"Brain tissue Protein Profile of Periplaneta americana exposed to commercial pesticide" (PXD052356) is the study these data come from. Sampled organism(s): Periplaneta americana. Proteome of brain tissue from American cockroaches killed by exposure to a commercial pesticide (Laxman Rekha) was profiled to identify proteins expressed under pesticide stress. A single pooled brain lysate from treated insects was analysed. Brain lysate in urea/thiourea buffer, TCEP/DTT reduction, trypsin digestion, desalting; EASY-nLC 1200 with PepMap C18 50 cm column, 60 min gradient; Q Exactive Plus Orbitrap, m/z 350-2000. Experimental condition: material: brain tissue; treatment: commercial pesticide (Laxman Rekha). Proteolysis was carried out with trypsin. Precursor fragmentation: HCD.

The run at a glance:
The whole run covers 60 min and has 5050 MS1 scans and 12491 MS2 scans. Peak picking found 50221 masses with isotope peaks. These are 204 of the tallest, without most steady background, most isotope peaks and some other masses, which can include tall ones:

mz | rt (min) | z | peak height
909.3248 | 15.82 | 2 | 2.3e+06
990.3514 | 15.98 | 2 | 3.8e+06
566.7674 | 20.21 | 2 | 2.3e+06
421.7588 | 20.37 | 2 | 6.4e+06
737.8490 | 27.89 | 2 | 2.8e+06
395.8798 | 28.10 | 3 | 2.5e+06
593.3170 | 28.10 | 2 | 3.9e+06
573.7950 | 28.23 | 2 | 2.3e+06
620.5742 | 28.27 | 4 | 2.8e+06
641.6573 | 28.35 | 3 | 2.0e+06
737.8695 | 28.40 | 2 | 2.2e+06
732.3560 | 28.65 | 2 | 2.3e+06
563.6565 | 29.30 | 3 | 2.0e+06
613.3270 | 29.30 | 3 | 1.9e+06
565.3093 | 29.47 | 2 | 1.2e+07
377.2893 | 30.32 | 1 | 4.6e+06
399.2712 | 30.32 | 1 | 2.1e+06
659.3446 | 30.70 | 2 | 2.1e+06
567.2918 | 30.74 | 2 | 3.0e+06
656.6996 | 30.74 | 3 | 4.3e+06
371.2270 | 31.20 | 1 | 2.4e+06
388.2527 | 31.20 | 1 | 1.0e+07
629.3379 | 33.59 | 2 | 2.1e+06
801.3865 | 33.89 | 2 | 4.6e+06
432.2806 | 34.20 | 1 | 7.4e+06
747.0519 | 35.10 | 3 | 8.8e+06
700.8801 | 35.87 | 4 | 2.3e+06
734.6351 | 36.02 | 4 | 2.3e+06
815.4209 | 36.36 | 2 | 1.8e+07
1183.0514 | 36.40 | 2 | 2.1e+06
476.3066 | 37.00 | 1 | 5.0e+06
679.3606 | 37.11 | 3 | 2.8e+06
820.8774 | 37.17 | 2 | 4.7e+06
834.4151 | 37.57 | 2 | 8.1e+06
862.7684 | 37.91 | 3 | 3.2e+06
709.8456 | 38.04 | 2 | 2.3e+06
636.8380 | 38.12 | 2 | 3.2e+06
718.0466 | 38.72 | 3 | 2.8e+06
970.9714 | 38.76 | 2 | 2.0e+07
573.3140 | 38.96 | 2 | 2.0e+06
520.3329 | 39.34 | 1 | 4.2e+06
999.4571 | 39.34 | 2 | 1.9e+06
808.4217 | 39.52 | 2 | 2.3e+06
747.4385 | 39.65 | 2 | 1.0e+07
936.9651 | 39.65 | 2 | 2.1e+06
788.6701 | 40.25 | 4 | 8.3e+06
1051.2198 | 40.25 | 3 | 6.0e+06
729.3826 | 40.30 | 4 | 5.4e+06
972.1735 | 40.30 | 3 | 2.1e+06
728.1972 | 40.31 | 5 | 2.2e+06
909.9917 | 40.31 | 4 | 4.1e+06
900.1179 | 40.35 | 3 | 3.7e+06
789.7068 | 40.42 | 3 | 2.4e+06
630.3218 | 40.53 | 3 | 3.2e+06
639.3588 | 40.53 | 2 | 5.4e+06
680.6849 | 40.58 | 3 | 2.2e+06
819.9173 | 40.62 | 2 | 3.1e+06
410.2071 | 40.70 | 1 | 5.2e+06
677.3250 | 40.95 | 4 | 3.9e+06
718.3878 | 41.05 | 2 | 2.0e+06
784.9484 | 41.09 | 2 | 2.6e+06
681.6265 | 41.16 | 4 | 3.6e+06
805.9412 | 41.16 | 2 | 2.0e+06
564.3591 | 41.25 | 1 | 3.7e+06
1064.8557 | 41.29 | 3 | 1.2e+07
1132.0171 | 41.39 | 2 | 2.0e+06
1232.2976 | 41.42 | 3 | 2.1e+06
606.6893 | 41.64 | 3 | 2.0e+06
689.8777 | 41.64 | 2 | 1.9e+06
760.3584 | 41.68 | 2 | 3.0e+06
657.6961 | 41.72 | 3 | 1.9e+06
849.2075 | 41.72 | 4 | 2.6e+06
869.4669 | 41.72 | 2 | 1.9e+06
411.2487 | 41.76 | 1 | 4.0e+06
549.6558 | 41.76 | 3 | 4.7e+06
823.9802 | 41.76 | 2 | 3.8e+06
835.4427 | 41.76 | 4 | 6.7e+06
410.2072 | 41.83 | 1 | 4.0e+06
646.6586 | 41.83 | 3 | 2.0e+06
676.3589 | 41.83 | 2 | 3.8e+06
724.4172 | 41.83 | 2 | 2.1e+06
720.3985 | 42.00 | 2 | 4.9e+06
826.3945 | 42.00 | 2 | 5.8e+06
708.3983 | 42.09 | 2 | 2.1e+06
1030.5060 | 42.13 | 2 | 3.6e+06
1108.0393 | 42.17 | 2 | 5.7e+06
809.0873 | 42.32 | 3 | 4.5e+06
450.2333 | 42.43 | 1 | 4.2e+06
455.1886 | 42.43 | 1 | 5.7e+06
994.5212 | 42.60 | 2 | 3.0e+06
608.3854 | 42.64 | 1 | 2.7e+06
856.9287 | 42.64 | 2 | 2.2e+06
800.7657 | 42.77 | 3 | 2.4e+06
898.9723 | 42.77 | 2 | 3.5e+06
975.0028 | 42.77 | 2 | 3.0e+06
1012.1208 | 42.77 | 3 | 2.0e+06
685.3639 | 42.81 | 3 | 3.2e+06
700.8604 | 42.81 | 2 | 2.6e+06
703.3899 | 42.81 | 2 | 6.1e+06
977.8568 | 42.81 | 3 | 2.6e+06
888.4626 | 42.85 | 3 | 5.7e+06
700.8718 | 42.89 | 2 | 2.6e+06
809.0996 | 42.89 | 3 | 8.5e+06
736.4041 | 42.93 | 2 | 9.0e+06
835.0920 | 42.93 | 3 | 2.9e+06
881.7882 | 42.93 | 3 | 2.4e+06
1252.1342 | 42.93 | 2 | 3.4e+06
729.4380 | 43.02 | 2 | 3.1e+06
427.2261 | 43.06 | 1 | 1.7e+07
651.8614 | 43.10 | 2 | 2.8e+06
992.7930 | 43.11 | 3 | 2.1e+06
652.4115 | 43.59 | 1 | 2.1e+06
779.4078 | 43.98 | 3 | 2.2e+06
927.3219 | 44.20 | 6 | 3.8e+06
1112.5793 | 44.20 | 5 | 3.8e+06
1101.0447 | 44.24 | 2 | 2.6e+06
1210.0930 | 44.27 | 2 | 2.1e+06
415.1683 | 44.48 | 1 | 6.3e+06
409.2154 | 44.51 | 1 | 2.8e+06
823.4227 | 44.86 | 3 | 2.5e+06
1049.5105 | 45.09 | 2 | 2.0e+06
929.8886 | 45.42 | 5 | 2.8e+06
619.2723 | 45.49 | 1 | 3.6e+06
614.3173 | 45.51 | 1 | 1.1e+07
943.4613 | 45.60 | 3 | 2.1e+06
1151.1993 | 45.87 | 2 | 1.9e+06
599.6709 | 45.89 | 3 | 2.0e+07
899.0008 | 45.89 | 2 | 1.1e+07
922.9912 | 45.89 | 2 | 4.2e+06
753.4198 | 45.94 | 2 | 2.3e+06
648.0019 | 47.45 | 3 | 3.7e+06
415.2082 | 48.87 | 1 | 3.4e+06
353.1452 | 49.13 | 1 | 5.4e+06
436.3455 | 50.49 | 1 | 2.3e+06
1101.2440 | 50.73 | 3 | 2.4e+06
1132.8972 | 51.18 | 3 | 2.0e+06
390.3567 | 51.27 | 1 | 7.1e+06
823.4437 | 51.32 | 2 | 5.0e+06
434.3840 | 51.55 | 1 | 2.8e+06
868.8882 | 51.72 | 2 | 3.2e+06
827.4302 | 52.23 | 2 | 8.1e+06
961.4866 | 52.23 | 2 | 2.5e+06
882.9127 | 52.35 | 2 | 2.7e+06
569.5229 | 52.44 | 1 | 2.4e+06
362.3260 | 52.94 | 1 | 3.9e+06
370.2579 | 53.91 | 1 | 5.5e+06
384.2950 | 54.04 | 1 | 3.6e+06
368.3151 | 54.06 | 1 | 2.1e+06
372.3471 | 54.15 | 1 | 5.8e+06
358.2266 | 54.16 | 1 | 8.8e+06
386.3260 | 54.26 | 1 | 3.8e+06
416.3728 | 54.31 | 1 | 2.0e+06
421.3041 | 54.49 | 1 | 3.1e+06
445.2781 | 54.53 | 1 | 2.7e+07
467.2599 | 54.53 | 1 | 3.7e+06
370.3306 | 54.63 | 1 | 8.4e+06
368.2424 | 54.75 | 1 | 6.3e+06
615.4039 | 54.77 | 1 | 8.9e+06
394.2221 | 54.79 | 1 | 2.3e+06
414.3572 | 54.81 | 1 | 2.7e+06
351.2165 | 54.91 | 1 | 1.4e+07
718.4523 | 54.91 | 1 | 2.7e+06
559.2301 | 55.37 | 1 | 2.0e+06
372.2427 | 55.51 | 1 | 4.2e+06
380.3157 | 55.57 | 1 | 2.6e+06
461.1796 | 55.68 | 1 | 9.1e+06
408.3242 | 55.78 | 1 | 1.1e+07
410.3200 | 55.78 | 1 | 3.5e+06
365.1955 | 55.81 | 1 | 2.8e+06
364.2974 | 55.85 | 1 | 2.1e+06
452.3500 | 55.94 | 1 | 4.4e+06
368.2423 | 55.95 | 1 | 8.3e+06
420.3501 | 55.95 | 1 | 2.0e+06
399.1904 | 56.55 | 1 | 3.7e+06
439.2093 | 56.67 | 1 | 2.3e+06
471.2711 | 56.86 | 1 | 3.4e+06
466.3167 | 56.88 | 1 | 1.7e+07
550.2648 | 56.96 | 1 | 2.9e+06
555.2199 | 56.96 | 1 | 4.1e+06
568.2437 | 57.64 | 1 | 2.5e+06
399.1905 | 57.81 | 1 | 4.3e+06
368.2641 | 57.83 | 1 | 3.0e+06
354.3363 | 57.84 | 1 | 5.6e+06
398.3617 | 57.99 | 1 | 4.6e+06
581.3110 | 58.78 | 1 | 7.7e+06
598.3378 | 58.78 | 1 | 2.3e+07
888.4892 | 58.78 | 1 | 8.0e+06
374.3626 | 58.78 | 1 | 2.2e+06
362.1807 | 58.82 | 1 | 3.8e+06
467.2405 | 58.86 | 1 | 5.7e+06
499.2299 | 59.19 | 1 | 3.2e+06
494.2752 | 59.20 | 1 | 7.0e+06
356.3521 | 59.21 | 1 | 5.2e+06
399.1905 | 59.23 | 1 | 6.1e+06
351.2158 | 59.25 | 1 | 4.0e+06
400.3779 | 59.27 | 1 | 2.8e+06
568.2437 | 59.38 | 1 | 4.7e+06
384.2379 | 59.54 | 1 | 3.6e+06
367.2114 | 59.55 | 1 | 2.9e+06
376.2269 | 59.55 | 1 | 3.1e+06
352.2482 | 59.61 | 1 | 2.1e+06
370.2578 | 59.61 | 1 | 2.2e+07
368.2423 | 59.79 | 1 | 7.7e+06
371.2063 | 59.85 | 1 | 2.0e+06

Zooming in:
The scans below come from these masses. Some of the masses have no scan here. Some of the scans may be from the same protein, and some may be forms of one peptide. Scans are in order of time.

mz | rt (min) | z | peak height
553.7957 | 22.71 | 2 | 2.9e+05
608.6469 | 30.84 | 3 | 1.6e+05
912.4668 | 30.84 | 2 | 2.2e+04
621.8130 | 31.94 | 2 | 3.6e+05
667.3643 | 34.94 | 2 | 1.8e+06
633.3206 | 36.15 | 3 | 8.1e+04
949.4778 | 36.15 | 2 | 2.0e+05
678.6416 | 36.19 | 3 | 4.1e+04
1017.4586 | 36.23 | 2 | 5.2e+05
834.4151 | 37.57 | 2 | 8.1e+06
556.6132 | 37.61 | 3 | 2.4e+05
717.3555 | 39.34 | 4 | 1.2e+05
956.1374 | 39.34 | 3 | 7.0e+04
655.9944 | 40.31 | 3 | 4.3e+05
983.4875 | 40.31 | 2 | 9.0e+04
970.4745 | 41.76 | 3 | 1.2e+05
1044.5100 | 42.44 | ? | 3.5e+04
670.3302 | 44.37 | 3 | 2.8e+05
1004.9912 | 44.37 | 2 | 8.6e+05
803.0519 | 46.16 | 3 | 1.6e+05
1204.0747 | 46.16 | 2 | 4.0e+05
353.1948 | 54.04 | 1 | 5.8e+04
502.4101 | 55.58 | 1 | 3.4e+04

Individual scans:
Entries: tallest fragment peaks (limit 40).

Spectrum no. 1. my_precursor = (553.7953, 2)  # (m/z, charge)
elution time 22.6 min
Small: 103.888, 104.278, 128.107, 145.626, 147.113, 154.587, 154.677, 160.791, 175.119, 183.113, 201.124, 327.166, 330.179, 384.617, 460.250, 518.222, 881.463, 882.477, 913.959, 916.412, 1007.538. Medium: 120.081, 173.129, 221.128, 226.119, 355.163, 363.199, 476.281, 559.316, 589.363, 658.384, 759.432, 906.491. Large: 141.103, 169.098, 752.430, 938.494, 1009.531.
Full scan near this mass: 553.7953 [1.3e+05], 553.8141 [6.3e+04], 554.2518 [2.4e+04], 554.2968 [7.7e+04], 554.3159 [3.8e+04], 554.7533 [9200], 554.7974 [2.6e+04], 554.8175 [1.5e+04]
Ions assigned:
ion	m/z
y1	175.12
y3	363.20
y4	476.28
y5	589.36
y6	752.43
y7	881.46
y8	938.49
y9	1009.53
b2	169.10
b3	226.12
b4	355.16
b5	518.22
a2	141.10
a4	327.17
internal IS-28	173.13
internal IS-18	183.11
internal IS	201.12
Interpretation: PAGEYIISTR [0.99]
From: arginine kinase (Argk, A1KY39)

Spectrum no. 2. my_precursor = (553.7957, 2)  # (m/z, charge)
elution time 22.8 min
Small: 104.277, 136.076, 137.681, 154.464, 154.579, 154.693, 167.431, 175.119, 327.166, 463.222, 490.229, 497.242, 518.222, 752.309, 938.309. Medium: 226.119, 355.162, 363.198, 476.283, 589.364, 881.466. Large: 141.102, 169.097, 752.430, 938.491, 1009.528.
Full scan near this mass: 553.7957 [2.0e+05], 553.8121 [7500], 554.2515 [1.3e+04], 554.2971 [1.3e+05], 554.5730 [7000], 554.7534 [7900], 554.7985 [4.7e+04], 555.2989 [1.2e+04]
The same precursor as scan 1 and at about the same time. Recurring here: scan 1's y1, y3, y4, y5, y6, y7, y8 and y9.
Ions assigned:
ion	m/z
y1	175.12
y3	363.20
y4	476.28
y5	589.36
y6	752.43
y7	881.47
y8	938.49
y9	1009.53
b2	169.10
b3	226.12
b4	355.16
b5	518.22
a2	141.10
a4	327.17
a5	490.23
internal GEYI	463.22
imm. Y	136.08
Interpretation: PAGEYIISTR [0.99]
From: arginine kinase (Argk, A1KY39)

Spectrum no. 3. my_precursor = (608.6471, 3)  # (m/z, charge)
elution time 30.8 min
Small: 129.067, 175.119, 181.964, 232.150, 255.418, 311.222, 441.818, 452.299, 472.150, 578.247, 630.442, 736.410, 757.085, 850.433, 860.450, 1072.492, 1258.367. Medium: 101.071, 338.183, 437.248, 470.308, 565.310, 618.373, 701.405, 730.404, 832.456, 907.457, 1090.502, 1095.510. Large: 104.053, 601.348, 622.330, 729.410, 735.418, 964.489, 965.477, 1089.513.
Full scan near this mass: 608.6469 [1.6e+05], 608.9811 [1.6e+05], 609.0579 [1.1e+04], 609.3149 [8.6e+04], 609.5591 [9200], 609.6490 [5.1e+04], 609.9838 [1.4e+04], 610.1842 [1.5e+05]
Ions assigned:
ion	m/z
y1	175.12
y2	338.18
y3	437.25
y4	565.31
y5	622.33
y6	735.42
y7	850.43
y8	907.46
y9	964.49
y10	1095.51
b4	470.31
b5	601.35
b6	729.41
b7	860.45
b10	1089.51
b4-18	452.30
b10-17	1072.49
a7	832.46
imm. Q	101.07
imm. M	104.05
Interpretation: RIISMQMGGDLGQVYR [0.99]
From: arginine kinase (Argk, A1KY39)

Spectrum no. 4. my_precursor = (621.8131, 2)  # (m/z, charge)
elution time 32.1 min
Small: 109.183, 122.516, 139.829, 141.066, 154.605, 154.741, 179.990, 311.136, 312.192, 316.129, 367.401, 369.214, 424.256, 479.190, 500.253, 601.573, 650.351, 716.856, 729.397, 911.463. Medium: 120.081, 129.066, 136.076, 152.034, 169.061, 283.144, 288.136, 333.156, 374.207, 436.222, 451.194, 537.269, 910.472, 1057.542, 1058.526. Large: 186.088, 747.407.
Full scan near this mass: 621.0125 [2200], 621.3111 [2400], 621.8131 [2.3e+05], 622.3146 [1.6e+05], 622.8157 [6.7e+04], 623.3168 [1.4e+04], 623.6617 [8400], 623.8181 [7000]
Ions assigned:
ion	m/z
y4	436.22
y5	537.27
y6	650.35
y7	747.41
y7(2+)	374.21
y8	910.47
y9	1057.54
b2	186.09
b3	333.16
y7-18	729.40
b2-17	169.06
b3-17	316.13
b4-17	479.19
internal PLT	312.19
internal PLTG	369.21
internal PLTGM	500.25
imm. F	120.08
imm. Y	136.08
Interpretation: GQFYPLTGMTK [0.99]
From: arginine kinase (Argk, A1KY39)

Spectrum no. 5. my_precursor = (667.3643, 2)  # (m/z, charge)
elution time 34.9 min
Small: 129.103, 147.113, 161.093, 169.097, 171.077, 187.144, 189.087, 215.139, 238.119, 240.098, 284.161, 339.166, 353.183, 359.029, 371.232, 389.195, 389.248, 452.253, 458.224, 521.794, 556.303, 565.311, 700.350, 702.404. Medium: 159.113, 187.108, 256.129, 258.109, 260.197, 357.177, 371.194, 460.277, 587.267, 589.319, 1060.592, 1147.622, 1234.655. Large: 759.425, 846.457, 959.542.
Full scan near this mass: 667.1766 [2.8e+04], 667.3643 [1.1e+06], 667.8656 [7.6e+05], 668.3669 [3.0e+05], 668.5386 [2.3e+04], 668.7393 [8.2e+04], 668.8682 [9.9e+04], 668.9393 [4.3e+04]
Ions assigned:
ion	m/z
y1	147.11
y2	260.20
y4	460.28
y5	589.32
y6	702.40
y7	759.43
y8	846.46
y9	959.54
y10	1060.59
y11	1147.62
y12	1234.66
b2	187.11
y1-18	129.10
y3-18	371.23
y10-18(2+)	521.79
y11-18(2+)	565.31
b2-18	169.10
b3-18	256.13
b4-18	357.18
a2	159.11
internal ST-28	161.09
internal ST-18	171.08
internal TL-28	187.14
internal ST	189.09
internal TL	215.14
internal GLEA	371.19
Interpretation: VSSTLSGLEAELK [0.99]
From: arginine kinase (Argk, A1KY39)

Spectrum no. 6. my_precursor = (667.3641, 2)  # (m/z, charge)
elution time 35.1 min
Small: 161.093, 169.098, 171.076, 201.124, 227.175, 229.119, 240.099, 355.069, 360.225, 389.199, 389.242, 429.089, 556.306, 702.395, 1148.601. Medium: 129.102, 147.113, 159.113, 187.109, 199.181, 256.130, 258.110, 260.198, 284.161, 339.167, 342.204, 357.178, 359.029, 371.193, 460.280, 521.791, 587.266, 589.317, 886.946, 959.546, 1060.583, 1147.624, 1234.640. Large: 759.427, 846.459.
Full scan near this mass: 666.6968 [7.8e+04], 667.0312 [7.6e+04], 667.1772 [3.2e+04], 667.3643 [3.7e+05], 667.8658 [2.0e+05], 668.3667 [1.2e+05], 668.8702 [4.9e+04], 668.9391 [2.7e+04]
Same precursor as scan 5 and at about the same time. The peaks in common include that scan's y2, y4, y5, y7, y8, y9, y10 and y11.
Ions assigned:
ion	m/z
y1	147.11
y2	260.20
y3	389.24
y4	460.28
y5	589.32
y7	759.43
y8	846.46
y9	959.55
y10	1060.58
y11	1147.62
b2	187.11
y1-18	129.10
y10-18(2+)	521.79
b2-18	169.10
b3-18	256.13
b4-18	357.18
a2	159.11
internal LS	201.12
internal GLEA	371.19
Interpretation: VSSTLSGLEAELK [0.99]
From: arginine kinase (Argk, A1KY39)

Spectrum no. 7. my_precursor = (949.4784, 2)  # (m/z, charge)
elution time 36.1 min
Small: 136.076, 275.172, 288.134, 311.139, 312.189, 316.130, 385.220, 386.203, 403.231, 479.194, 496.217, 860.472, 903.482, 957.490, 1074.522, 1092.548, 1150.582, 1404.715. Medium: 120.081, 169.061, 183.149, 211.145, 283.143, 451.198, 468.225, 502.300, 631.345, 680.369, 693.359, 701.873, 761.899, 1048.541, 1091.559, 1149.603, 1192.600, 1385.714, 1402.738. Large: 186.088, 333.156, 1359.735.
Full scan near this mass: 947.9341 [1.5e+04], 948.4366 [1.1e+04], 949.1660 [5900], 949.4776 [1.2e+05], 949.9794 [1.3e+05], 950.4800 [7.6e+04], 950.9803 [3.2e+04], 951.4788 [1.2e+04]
Compared with scan 4, the neutral mass is about 655.33 Da heavier. The peaks in common include scan 4's b2 and b3. Moved by the same mass, divided by the ion's charge: scan 4's y4 to 1091.56 (y9 here), y5 to 1192.60 (y10 here), y7 to 1402.74 (y12 here), y7(2+) to 701.87 (y12(2+) here).
Ions assigned:
ion	m/z
y2	275.17
y3	403.23
y4	502.30
y5	631.35
y9	1091.56
y10	1192.60
y12	1402.74
y12(2+)	701.87
b2	186.09
b3	333.16
b4	496.22
y3-18	385.22
y3-17	386.20
y9-17	1074.52
y12-17	1385.71
y12-17(2+)	693.36
b2-17	169.06
b3-17	316.13
b4-17	479.19
a4	468.23
internal PL-28	183.15
internal PL	211.15
internal FY-28	283.14
internal FY	311.14
imm. F	120.08
imm. Y	136.08
Interpretation: GQFYPLTGMTK[Carbamyl]EVQQK [0.85]; or other [0.15]
From: arginine kinase (Argk, A1KY39)

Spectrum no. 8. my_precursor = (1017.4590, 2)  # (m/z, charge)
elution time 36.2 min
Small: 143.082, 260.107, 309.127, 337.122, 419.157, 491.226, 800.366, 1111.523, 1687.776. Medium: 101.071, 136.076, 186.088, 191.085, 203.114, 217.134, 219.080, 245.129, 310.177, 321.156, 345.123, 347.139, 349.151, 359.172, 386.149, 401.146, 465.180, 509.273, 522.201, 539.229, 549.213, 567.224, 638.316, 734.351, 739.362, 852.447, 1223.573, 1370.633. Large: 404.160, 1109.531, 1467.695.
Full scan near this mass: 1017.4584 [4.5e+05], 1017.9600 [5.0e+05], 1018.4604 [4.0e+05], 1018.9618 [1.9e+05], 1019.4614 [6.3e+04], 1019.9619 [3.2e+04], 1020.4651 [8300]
Ions assigned:
ion	m/z
y2	310.18
y4	509.27
y5	638.32
y6	739.36
y7	852.45
y9	1109.53
y10	1223.57
y11	1370.63
y12	1467.70
y12(2+)	734.35
y14	1687.78
b2	219.08
b3	347.14
b4	404.16
b5	567.22
b4-18	386.15
b5-18	549.21
a2	191.09
a5	539.23
internal QG	186.09
internal PF-28	217.13
internal PF	245.13
internal MQ	260.11
internal QGY	349.15
internal PFN	359.17
imm. Q	101.07
imm. Y	136.08
Interpretation: SMQGYPFNPC[Carbamidomethyl]LTEAQYK [0.99]
From: arginine kinase (Argk, A1KY39)

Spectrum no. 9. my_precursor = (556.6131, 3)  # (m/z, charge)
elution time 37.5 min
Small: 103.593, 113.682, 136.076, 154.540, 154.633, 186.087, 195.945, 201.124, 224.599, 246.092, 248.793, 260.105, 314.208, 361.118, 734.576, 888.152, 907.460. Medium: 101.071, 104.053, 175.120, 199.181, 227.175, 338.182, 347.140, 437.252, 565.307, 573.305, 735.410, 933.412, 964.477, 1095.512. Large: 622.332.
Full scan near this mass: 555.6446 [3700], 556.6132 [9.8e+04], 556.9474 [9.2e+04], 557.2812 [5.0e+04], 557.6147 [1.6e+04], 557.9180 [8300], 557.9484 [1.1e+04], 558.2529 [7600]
Against scan 3, the neutral mass is about 156.10 Da lighter. Recurring here: scan 3's y2, y3, y4, y5, y6, y8, y9 and y10. Moved by the same mass: scan 3's b4 to 314.21 (b3 here), b6 to 573.31 (b5 here), b10 to 933.41 (b9 here).
Ions assigned:
ion	m/z
y1	175.12
y2	338.18
y3	437.25
y4	565.31
y5	622.33
y6	735.41
y8	907.46
y9	964.48
y10	1095.51
b2	227.18
b3	314.21
b5	573.31
b9	933.41
a2	199.18
internal GQ	186.09
internal IS	201.12
internal MGG	246.09
internal MQ	260.11
internal MGGD	361.12
imm. Q	101.07
imm. M	104.05
imm. Y	136.08
Interpretation: IISMQMGGDLGQVYR [0.99]
From: arginine kinase (Argk, A1KY39)

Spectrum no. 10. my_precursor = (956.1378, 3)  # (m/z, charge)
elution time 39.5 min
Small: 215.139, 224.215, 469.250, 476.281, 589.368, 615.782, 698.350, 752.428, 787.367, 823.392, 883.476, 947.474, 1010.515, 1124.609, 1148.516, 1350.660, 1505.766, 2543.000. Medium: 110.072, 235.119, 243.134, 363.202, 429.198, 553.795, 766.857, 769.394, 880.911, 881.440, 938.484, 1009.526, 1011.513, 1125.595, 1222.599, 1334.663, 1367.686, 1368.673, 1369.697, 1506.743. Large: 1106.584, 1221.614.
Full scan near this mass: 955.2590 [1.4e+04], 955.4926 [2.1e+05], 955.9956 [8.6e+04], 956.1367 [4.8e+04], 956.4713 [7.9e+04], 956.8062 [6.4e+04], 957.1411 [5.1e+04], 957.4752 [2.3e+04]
Compared with scan 2, this peptide measures about 1759.81 Da heavier. Recurring here: scan 2's y3, y4, y5, y6, y8 and y9.
Ions assigned:
ion	m/z
y3	363.20
y4	476.28
y5	589.37
y6	752.43
y8	938.48
y9	1009.53
y10	1106.58
y10(2+)	553.80
y11	1221.61
y14	1505.77
b2	235.12
b14(2+)	766.86
b15(2+)	823.39
b16(2+)	880.91
b11-18(2+)	615.78
internal TL	215.14
imm. H	110.07
Interpretation: HPPKDWGDVDTLGNLDPAGEYIISTR [0.90]
From: arginine kinase (Argk, A1KY39)

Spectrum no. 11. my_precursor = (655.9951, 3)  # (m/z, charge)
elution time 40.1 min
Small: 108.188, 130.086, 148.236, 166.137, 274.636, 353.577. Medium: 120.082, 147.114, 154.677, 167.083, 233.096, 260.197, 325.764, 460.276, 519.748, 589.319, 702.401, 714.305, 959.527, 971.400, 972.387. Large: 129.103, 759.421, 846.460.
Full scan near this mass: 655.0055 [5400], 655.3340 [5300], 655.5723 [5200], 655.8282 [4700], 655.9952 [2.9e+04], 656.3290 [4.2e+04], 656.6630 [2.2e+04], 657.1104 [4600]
Relative to scan 5, the neutral mass is about 632.25 Da heavier. Recurring here: scan 5's y1, y2, y4, y5, y6, y7, y8 and y9.
Ions assigned:
ion	m/z
y1	147.11
y2	260.20
y4	460.28
y5	589.32
y6	702.40
y7	759.42
y8	846.46
y9	959.53
y1-18	129.10
y1-17	130.09
b6-18	714.31
a2	233.10
Interpretation: EMEDKVSSTLSGLEAELK [0.90]
From: arginine kinase (Argk, A1KY39)

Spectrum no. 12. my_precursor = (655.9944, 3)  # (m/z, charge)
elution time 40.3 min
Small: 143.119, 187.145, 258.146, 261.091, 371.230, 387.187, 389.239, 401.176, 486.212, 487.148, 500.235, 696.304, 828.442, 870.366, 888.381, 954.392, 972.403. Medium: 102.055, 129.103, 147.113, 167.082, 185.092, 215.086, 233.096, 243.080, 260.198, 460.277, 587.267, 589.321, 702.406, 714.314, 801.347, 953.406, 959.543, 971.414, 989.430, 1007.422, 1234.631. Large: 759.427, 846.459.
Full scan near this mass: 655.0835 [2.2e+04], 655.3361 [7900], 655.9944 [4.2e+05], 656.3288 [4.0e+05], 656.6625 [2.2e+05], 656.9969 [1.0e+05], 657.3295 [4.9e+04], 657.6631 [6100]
The same precursor as scan 11 and at about the same time. The peaks in common include scan 11's y1, y2, y4, y5, y6, y7, y8 and y9.
Ions assigned:
ion	m/z
y1	147.11
y2	260.20
y3	389.24
y4	460.28
y5	589.32
y6	702.41
y7	759.43
y8	846.46
y9	959.54
b2	261.09
y1-18	129.10
y3-18	371.23
y8-18	828.44
b2-18	243.08
b4-18	487.15
b6-18	714.31
b7-18	801.35
b7-18(2+)	401.18
b8-18	888.38
b9-18	989.43
a1	102.06
a2	233.10
internal LSG	258.15
internal SGLE	387.19
Interpretation: EMEDKVSSTLSGLEAELK [0.99]
From: arginine kinase (Argk, A1KY39)

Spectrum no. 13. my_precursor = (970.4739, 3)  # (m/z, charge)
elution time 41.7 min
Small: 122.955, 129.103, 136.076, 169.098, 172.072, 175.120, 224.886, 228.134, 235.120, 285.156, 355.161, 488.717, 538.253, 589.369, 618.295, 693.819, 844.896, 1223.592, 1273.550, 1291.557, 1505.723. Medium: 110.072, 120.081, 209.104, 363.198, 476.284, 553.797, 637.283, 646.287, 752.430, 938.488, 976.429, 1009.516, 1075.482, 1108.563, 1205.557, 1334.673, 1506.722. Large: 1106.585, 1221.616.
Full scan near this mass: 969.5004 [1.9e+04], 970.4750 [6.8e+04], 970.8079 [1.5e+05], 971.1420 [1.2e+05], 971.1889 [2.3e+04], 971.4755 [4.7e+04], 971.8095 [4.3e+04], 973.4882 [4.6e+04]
Against scan 10, this peptide measures about 43.01 Da heavier. Shared peaks include scan 10's y4, y5, y6, y8, y9, y10, y10(2+) and y11. Shifted by that mass, divided by the ion's charge: scan 10's b15(2+) to 844.90.
Ions assigned:
ion	m/z
y1	175.12
y3	363.20
y4	476.28
y5	589.37
y6	752.43
y8	938.49
y9	1009.52
y10	1106.59
y10(2+)	553.80
y11	1221.62
y12	1334.67
b2	235.12
b5	618.30
b8	976.43
b8(2+)	488.72
b9	1075.48
b9(2+)	538.25
b11	1291.56
b11(2+)	646.29
b15(2+)	844.90
b11-18	1273.55
b11-18(2+)	637.28
b12-18(2+)	693.82
internal PA	169.10
internal GN	172.07
internal NL	228.13
internal LGN	285.16
internal PAGE	355.16
imm. H	110.07
imm. Y	136.08
Interpretation: HPPK[Carbamyl]DWGDVDTLGNLDPAGEYIISTR [0.90]
From: arginine kinase (Argk, A1KY39)

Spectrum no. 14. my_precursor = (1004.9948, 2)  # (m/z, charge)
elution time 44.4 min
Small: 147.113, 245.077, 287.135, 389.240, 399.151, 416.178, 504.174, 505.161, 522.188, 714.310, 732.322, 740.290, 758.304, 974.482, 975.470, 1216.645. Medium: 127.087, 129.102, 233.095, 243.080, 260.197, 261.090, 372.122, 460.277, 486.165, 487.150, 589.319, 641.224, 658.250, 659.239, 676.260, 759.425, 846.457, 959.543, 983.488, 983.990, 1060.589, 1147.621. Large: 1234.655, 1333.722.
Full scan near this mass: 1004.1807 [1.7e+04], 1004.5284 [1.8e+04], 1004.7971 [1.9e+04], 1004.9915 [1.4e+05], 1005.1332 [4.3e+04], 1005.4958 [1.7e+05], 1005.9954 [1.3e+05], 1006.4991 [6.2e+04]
Against scan 11, the neutral mass is about 43.01 Da heavier. Recurring here: scan 11's y1, y2, y4, y5, y7, y8 and y9.
Ions assigned:
ion	m/z
y1	147.11
y2	260.20
y3	389.24
y4	460.28
y5	589.32
y7	759.43
y8	846.46
y9	959.54
y10	1060.59
y11	1147.62
y12	1234.66
y13	1333.72
b2	261.09
b4	505.16
b5	676.26
y1-18	129.10
y12-18	1216.65
b2-18	243.08
b3-18	372.12
b4-18	487.15
b5-18	658.25
b5-17	659.24
b6-17	758.30
a2	233.10
internal ED	245.08
internal DK[Carbamyl]	287.14
internal EDK[Carbamyl]	416.18
Interpretation: EMEDK[Carbamyl]VSSTLSGLEAELK [0.90]
From: arginine kinase (Argk, A1KY39)

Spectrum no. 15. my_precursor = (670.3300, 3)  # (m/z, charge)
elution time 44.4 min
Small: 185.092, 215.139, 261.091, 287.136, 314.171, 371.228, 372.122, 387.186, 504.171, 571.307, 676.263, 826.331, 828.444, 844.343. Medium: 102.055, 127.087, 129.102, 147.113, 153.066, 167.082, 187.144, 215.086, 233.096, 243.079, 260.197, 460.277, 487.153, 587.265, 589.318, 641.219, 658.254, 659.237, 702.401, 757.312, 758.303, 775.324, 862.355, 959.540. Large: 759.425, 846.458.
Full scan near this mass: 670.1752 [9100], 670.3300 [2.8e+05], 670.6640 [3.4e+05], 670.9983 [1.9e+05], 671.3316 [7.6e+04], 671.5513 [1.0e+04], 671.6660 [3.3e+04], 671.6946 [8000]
Same neutral mass as scan 14, at another charge and at about the same time. The peaks in common include scan 14's b5, y1, y2, y4, y5, y7, y8 and y9.
Ions assigned:
ion	m/z
y1	147.11
y2	260.20
y4	460.28
y5	589.32
y6	702.40
y7	759.43
y8	846.46
y9	959.54
b2	261.09
b5	676.26
b6	775.32
b7	862.36
y1-18	129.10
y3-18	371.23
y5-18	571.31
y8-18	828.44
b2-18	243.08
b3-18	372.12
b4-18	487.15
b5-18	658.25
b5-17	659.24
b6-18	757.31
b6-17	758.30
b7-18	844.34
a1	102.06
a2	233.10
internal TL-28	187.14
internal TL	215.14
internal DK[Carbamyl]	287.14
internal LEA	314.17
internal SGLE	387.19
Interpretation: EMEDK[Carbamyl]VSSTLSGLEAELK [0.90]
From: arginine kinase (Argk, A1KY39)

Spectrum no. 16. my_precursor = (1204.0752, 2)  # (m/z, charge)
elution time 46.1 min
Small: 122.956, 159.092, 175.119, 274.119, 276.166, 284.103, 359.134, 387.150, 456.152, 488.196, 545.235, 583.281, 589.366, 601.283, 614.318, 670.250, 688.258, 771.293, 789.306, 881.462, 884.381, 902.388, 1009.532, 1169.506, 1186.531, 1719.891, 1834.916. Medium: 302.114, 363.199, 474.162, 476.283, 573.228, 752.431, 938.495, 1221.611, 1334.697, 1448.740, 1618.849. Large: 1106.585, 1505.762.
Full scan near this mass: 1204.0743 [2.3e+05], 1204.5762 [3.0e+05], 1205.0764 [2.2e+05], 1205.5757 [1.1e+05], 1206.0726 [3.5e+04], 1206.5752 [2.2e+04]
Compared with scan 10, the neutral mass is about 459.26 Da lighter. Recurring here: scan 10's y4, y5, y6, y8, y9, y10, y11 and y14.
Ions assigned:
ion	m/z
y1	175.12
y2	276.17
y3	363.20
y4	476.28
y5	589.37
y6	752.43
y8	938.50
y9	1009.53
y10	1106.59
y11	1221.61
y12	1334.70
y13	1448.74
y14	1505.76
y15	1618.85
y16	1719.89
y17	1834.92
b2	302.11
b3	359.13
b4	474.16
b5	573.23
b6	688.26
b7	789.31
b8	902.39
b11	1186.53
b2-18	284.10
b4-18	456.15
b6-18	670.25
b7-18	771.29
b8-18	884.38
b11-17	1169.51
a2	274.12
a5	545.24
internal GDVD	387.15
imm. W	159.09
Interpretation: DWGDVDTLGNLDPAGEYIISTR [0.99]
From: arginine kinase (Argk, A1KY39)

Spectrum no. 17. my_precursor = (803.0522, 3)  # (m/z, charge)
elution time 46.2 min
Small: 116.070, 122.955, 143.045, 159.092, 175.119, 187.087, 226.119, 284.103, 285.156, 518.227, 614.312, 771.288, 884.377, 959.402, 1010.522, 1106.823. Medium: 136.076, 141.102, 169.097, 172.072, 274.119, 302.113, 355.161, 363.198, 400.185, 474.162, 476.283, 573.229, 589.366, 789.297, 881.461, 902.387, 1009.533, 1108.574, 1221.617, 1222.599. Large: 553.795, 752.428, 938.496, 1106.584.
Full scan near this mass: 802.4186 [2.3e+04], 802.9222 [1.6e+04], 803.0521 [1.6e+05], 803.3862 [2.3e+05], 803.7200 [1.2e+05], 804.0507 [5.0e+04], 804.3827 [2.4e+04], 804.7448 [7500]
The same neutral mass as scan 16, at another charge and at about the same time. The peaks in common include that scan's y3, y4, y5, y6, y8, y9, y10 and y11.
Ions assigned:
ion	m/z
y1	175.12
y3	363.20
y4	476.28
y5	589.37
y6	752.43
y8	938.50
y9	1009.53
y10	1106.58
y10(2+)	553.80
y11	1221.62
b2	302.11
b4	474.16
b5	573.23
b7	789.30
b8	902.39
b9	959.40
b2-18	284.10
b7-18	771.29
b8-18	884.38
a2	274.12
internal PA-28	141.10
internal PA	169.10
internal GN	172.07
internal PAG	226.12
internal LGN	285.16
internal PAGE	355.16
internal GNLD	400.19
internal PAGEY	518.23
imm. Y	136.08
imm. W	159.09
Interpretation: DWGDVDTLGNLDPAGEYIISTR [0.99]
From: arginine kinase (Argk, A1KY39)

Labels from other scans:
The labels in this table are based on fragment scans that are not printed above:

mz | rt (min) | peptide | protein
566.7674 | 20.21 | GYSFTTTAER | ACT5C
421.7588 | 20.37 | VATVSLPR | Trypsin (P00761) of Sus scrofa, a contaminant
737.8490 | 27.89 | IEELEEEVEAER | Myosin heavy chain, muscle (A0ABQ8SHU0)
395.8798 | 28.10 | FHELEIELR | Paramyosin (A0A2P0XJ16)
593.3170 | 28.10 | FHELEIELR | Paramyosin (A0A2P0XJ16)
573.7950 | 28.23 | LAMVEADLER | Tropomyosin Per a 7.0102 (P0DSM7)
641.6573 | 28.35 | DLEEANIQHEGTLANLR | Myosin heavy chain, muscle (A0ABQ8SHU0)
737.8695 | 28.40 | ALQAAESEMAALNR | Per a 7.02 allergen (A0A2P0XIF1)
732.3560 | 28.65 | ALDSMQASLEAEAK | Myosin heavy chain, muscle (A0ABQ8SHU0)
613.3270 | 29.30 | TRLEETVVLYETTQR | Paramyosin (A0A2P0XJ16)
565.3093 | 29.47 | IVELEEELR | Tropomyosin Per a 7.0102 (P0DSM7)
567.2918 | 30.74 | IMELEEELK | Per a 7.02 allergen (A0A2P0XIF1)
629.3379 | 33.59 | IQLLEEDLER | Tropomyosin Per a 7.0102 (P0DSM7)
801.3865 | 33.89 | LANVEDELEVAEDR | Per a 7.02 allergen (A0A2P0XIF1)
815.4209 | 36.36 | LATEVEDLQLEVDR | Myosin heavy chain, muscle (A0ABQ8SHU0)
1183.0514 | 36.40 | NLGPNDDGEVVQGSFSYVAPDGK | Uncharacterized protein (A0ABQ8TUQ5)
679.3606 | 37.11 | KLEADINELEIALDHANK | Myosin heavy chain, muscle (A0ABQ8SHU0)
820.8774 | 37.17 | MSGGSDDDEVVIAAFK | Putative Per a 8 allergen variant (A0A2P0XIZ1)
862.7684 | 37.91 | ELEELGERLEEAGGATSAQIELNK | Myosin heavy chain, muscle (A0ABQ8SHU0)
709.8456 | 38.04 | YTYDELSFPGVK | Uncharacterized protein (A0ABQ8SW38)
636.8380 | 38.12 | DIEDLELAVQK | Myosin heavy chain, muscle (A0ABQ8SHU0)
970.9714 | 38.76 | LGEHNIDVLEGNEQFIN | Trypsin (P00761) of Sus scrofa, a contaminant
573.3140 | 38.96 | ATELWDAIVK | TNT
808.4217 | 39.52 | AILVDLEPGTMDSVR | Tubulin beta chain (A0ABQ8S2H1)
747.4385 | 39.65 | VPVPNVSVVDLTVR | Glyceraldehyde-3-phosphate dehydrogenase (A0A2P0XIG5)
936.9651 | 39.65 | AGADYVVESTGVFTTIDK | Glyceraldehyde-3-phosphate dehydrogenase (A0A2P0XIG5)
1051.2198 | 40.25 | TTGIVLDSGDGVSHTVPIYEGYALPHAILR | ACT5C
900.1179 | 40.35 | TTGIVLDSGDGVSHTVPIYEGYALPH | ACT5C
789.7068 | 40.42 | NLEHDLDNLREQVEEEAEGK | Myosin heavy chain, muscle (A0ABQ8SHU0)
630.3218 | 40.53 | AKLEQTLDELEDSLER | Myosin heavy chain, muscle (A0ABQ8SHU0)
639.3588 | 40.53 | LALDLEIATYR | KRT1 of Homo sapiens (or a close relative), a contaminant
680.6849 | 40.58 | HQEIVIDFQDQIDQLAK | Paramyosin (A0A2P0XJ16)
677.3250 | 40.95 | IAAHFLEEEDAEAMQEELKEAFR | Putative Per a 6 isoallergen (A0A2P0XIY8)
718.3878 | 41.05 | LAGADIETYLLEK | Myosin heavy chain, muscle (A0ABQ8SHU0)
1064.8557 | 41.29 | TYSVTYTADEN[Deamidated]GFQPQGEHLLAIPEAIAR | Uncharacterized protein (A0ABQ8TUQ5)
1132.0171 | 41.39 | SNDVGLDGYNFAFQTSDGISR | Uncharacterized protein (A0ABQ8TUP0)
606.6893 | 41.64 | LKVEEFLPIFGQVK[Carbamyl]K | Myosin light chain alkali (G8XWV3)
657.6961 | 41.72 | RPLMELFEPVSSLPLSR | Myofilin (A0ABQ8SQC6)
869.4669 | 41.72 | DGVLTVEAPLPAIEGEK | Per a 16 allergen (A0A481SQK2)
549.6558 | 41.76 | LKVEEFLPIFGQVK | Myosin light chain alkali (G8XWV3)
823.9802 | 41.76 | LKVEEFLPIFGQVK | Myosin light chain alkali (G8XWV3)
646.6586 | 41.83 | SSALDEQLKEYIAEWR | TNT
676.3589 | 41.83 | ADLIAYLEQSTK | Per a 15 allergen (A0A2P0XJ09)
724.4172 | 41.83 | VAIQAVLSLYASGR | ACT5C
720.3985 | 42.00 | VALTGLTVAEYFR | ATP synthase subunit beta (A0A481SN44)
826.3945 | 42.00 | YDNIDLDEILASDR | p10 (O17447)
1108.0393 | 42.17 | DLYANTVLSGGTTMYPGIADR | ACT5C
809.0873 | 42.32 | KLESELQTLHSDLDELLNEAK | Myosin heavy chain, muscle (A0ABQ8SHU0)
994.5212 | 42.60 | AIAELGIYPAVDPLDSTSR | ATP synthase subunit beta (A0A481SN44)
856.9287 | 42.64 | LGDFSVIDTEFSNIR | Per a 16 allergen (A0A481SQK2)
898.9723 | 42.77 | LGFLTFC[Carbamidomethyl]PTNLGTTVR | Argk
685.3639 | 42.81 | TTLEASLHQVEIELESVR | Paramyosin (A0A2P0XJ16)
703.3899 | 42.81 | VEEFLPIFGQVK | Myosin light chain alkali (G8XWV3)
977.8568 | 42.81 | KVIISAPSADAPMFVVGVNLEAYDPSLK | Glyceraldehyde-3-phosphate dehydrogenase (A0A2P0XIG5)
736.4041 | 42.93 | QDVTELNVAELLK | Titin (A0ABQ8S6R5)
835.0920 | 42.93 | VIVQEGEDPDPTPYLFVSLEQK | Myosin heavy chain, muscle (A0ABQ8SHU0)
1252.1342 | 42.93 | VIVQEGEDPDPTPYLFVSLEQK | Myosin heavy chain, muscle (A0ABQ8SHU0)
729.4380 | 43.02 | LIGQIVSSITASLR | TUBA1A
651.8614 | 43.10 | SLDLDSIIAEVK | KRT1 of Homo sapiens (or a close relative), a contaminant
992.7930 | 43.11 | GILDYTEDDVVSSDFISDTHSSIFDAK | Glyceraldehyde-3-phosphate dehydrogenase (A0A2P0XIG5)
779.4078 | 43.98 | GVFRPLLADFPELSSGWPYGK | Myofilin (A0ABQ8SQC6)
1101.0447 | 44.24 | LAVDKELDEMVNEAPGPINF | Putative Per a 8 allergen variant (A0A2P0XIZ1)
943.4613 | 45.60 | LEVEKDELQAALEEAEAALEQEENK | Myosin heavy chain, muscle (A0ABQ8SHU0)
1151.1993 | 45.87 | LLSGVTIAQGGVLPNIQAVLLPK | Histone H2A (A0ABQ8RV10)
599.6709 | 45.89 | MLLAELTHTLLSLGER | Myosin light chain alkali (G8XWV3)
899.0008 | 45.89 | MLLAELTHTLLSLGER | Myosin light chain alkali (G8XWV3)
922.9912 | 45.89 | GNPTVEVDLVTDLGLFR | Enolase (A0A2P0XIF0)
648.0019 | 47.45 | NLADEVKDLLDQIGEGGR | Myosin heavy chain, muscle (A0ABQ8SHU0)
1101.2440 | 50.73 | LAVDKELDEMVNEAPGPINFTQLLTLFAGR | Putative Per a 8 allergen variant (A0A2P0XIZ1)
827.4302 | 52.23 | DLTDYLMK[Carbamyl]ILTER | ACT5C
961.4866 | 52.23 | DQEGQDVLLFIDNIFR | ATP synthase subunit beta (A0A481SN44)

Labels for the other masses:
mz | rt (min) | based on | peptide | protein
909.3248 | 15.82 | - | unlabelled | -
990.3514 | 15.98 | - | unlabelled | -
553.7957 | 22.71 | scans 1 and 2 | PAGEYIISTR | Argk
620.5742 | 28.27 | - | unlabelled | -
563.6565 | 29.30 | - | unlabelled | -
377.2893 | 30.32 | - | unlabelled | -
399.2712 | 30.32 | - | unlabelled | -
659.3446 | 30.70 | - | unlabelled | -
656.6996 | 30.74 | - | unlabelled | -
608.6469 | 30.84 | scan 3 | RIISMQMGGDLGQVYR | Argk
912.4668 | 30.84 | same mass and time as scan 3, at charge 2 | RIISMQMGGDLGQVYR | Argk
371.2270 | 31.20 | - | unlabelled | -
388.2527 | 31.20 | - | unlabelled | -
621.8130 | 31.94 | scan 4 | GQFYPLTGMTK | Argk
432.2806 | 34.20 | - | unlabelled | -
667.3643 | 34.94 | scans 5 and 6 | VSSTLSGLEAELK | Argk
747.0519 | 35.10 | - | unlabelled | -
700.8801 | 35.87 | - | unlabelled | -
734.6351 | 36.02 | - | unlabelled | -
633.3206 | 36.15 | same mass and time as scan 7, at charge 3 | GQFYPLTGMTK[Carbamyl]EVQQK | Argk
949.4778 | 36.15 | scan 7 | GQFYPLTGMTK[Carbamyl]EVQQK | Argk
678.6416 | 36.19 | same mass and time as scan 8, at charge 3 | SMQGYPFNPC[Carbamidomethyl]LTEAQYK | Argk
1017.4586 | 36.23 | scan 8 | SMQGYPFNPC[Carbamidomethyl]LTEAQYK | Argk
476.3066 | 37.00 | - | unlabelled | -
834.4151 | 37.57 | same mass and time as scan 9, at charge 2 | IISMQMGGDLGQVYR | Argk
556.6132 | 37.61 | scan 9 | IISMQMGGDLGQVYR | Argk
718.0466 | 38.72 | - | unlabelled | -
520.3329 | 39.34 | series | likely a PEG-type polymer or detergent, one of a series with steps of C2H4O | -
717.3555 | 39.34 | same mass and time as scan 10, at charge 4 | HPPKDWGDVDTLGNLDPAGEYIISTR | Argk
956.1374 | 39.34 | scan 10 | HPPKDWGDVDTLGNLDPAGEYIISTR | Argk
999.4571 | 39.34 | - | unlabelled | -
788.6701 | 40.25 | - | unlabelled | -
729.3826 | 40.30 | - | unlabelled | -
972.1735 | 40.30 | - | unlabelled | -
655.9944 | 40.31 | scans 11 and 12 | EMEDKVSSTLSGLEAELK | Argk
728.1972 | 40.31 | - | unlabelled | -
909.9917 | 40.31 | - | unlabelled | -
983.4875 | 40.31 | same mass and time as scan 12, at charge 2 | EMEDKVSSTLSGLEAELK | Argk
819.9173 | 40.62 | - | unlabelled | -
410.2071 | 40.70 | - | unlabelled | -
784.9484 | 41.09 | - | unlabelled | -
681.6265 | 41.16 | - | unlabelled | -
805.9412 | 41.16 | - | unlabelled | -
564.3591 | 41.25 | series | likely a PEG-type polymer or detergent, one of a series with steps of C2H4O | -
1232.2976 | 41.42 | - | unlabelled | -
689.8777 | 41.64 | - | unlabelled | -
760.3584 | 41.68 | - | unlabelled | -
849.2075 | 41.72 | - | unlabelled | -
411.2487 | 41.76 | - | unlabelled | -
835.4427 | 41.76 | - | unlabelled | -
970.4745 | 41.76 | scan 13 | HPPK[Carbamyl]DWGDVDTLGNLDPAGEYIISTR | Argk
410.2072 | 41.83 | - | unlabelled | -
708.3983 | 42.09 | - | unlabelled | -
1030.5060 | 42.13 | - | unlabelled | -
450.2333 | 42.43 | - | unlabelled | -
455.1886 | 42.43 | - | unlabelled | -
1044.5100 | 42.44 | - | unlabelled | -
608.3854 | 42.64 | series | likely a PEG-type polymer or detergent, one of a series with steps of C2H4O | -
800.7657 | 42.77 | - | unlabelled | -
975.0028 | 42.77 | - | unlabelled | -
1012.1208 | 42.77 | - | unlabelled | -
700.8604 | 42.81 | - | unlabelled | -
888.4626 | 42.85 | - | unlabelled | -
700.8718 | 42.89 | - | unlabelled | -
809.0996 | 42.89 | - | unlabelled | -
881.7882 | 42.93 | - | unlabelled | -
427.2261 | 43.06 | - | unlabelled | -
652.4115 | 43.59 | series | likely a PEG-type polymer or detergent, one of a series with steps of C2H4O | -
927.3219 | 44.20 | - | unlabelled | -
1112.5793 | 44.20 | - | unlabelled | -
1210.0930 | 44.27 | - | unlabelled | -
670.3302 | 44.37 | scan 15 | EMEDK[Carbamyl]VSSTLSGLEAELK | Argk
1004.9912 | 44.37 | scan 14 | EMEDK[Carbamyl]VSSTLSGLEAELK | Argk
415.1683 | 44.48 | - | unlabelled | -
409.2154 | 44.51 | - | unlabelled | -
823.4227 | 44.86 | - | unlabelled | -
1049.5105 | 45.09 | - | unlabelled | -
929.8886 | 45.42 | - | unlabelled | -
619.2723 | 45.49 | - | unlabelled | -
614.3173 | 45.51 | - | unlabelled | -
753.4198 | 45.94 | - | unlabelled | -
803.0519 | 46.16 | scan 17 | DWGDVDTLGNLDPAGEYIISTR | Argk
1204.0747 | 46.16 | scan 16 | DWGDVDTLGNLDPAGEYIISTR | Argk
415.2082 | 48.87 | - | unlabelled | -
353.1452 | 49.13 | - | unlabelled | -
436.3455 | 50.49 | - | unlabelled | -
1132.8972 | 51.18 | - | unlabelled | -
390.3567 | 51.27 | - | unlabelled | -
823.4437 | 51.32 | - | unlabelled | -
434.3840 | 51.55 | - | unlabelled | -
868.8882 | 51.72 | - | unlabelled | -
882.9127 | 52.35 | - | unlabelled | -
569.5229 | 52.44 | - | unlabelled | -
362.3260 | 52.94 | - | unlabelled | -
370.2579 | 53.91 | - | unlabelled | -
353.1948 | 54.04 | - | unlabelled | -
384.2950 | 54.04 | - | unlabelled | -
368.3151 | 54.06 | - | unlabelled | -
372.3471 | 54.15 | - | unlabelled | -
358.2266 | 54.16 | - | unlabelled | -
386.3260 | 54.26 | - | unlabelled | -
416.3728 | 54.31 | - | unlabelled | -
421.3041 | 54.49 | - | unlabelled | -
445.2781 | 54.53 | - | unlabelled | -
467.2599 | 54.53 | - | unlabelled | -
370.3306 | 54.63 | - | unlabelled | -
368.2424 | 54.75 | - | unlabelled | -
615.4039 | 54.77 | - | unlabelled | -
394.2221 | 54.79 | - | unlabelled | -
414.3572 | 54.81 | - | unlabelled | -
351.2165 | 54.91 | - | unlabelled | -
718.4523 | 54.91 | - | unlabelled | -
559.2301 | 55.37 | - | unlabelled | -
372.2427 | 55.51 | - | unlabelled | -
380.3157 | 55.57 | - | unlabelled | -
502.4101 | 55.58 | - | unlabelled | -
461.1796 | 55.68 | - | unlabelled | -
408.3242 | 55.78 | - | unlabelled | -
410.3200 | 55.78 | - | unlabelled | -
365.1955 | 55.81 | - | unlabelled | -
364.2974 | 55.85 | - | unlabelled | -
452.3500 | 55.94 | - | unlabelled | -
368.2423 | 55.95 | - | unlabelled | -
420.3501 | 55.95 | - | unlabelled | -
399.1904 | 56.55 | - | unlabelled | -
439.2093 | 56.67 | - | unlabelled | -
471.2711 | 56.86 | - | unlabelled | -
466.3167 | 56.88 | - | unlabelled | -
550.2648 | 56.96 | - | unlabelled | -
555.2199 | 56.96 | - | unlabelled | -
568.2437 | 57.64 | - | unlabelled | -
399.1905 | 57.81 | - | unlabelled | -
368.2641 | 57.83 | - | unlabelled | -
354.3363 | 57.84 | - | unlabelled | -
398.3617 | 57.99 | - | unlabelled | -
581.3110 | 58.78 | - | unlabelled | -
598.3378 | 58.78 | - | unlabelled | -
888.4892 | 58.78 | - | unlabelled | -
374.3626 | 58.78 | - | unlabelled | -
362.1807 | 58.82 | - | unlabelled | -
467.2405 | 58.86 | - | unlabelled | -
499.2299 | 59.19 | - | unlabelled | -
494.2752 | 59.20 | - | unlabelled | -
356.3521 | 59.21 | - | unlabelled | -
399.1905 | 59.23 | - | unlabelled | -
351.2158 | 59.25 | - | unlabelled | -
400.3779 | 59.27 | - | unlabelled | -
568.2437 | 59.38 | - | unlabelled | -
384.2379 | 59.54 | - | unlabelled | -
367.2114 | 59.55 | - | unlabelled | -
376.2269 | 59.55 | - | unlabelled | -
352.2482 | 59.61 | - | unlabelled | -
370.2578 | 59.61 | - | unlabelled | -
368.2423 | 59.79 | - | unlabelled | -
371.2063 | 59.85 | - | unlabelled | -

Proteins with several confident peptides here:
- Scans 1, 2, 3, 4, 5, 6, 7, 8, 9, 10, 11, 12, 13, 14, 15, 16 and 17: 10 peptides of arginine kinase (Argk, A1KY39). These scans cover residues 99-124, 130-180 and 229-244 of its 356 residues.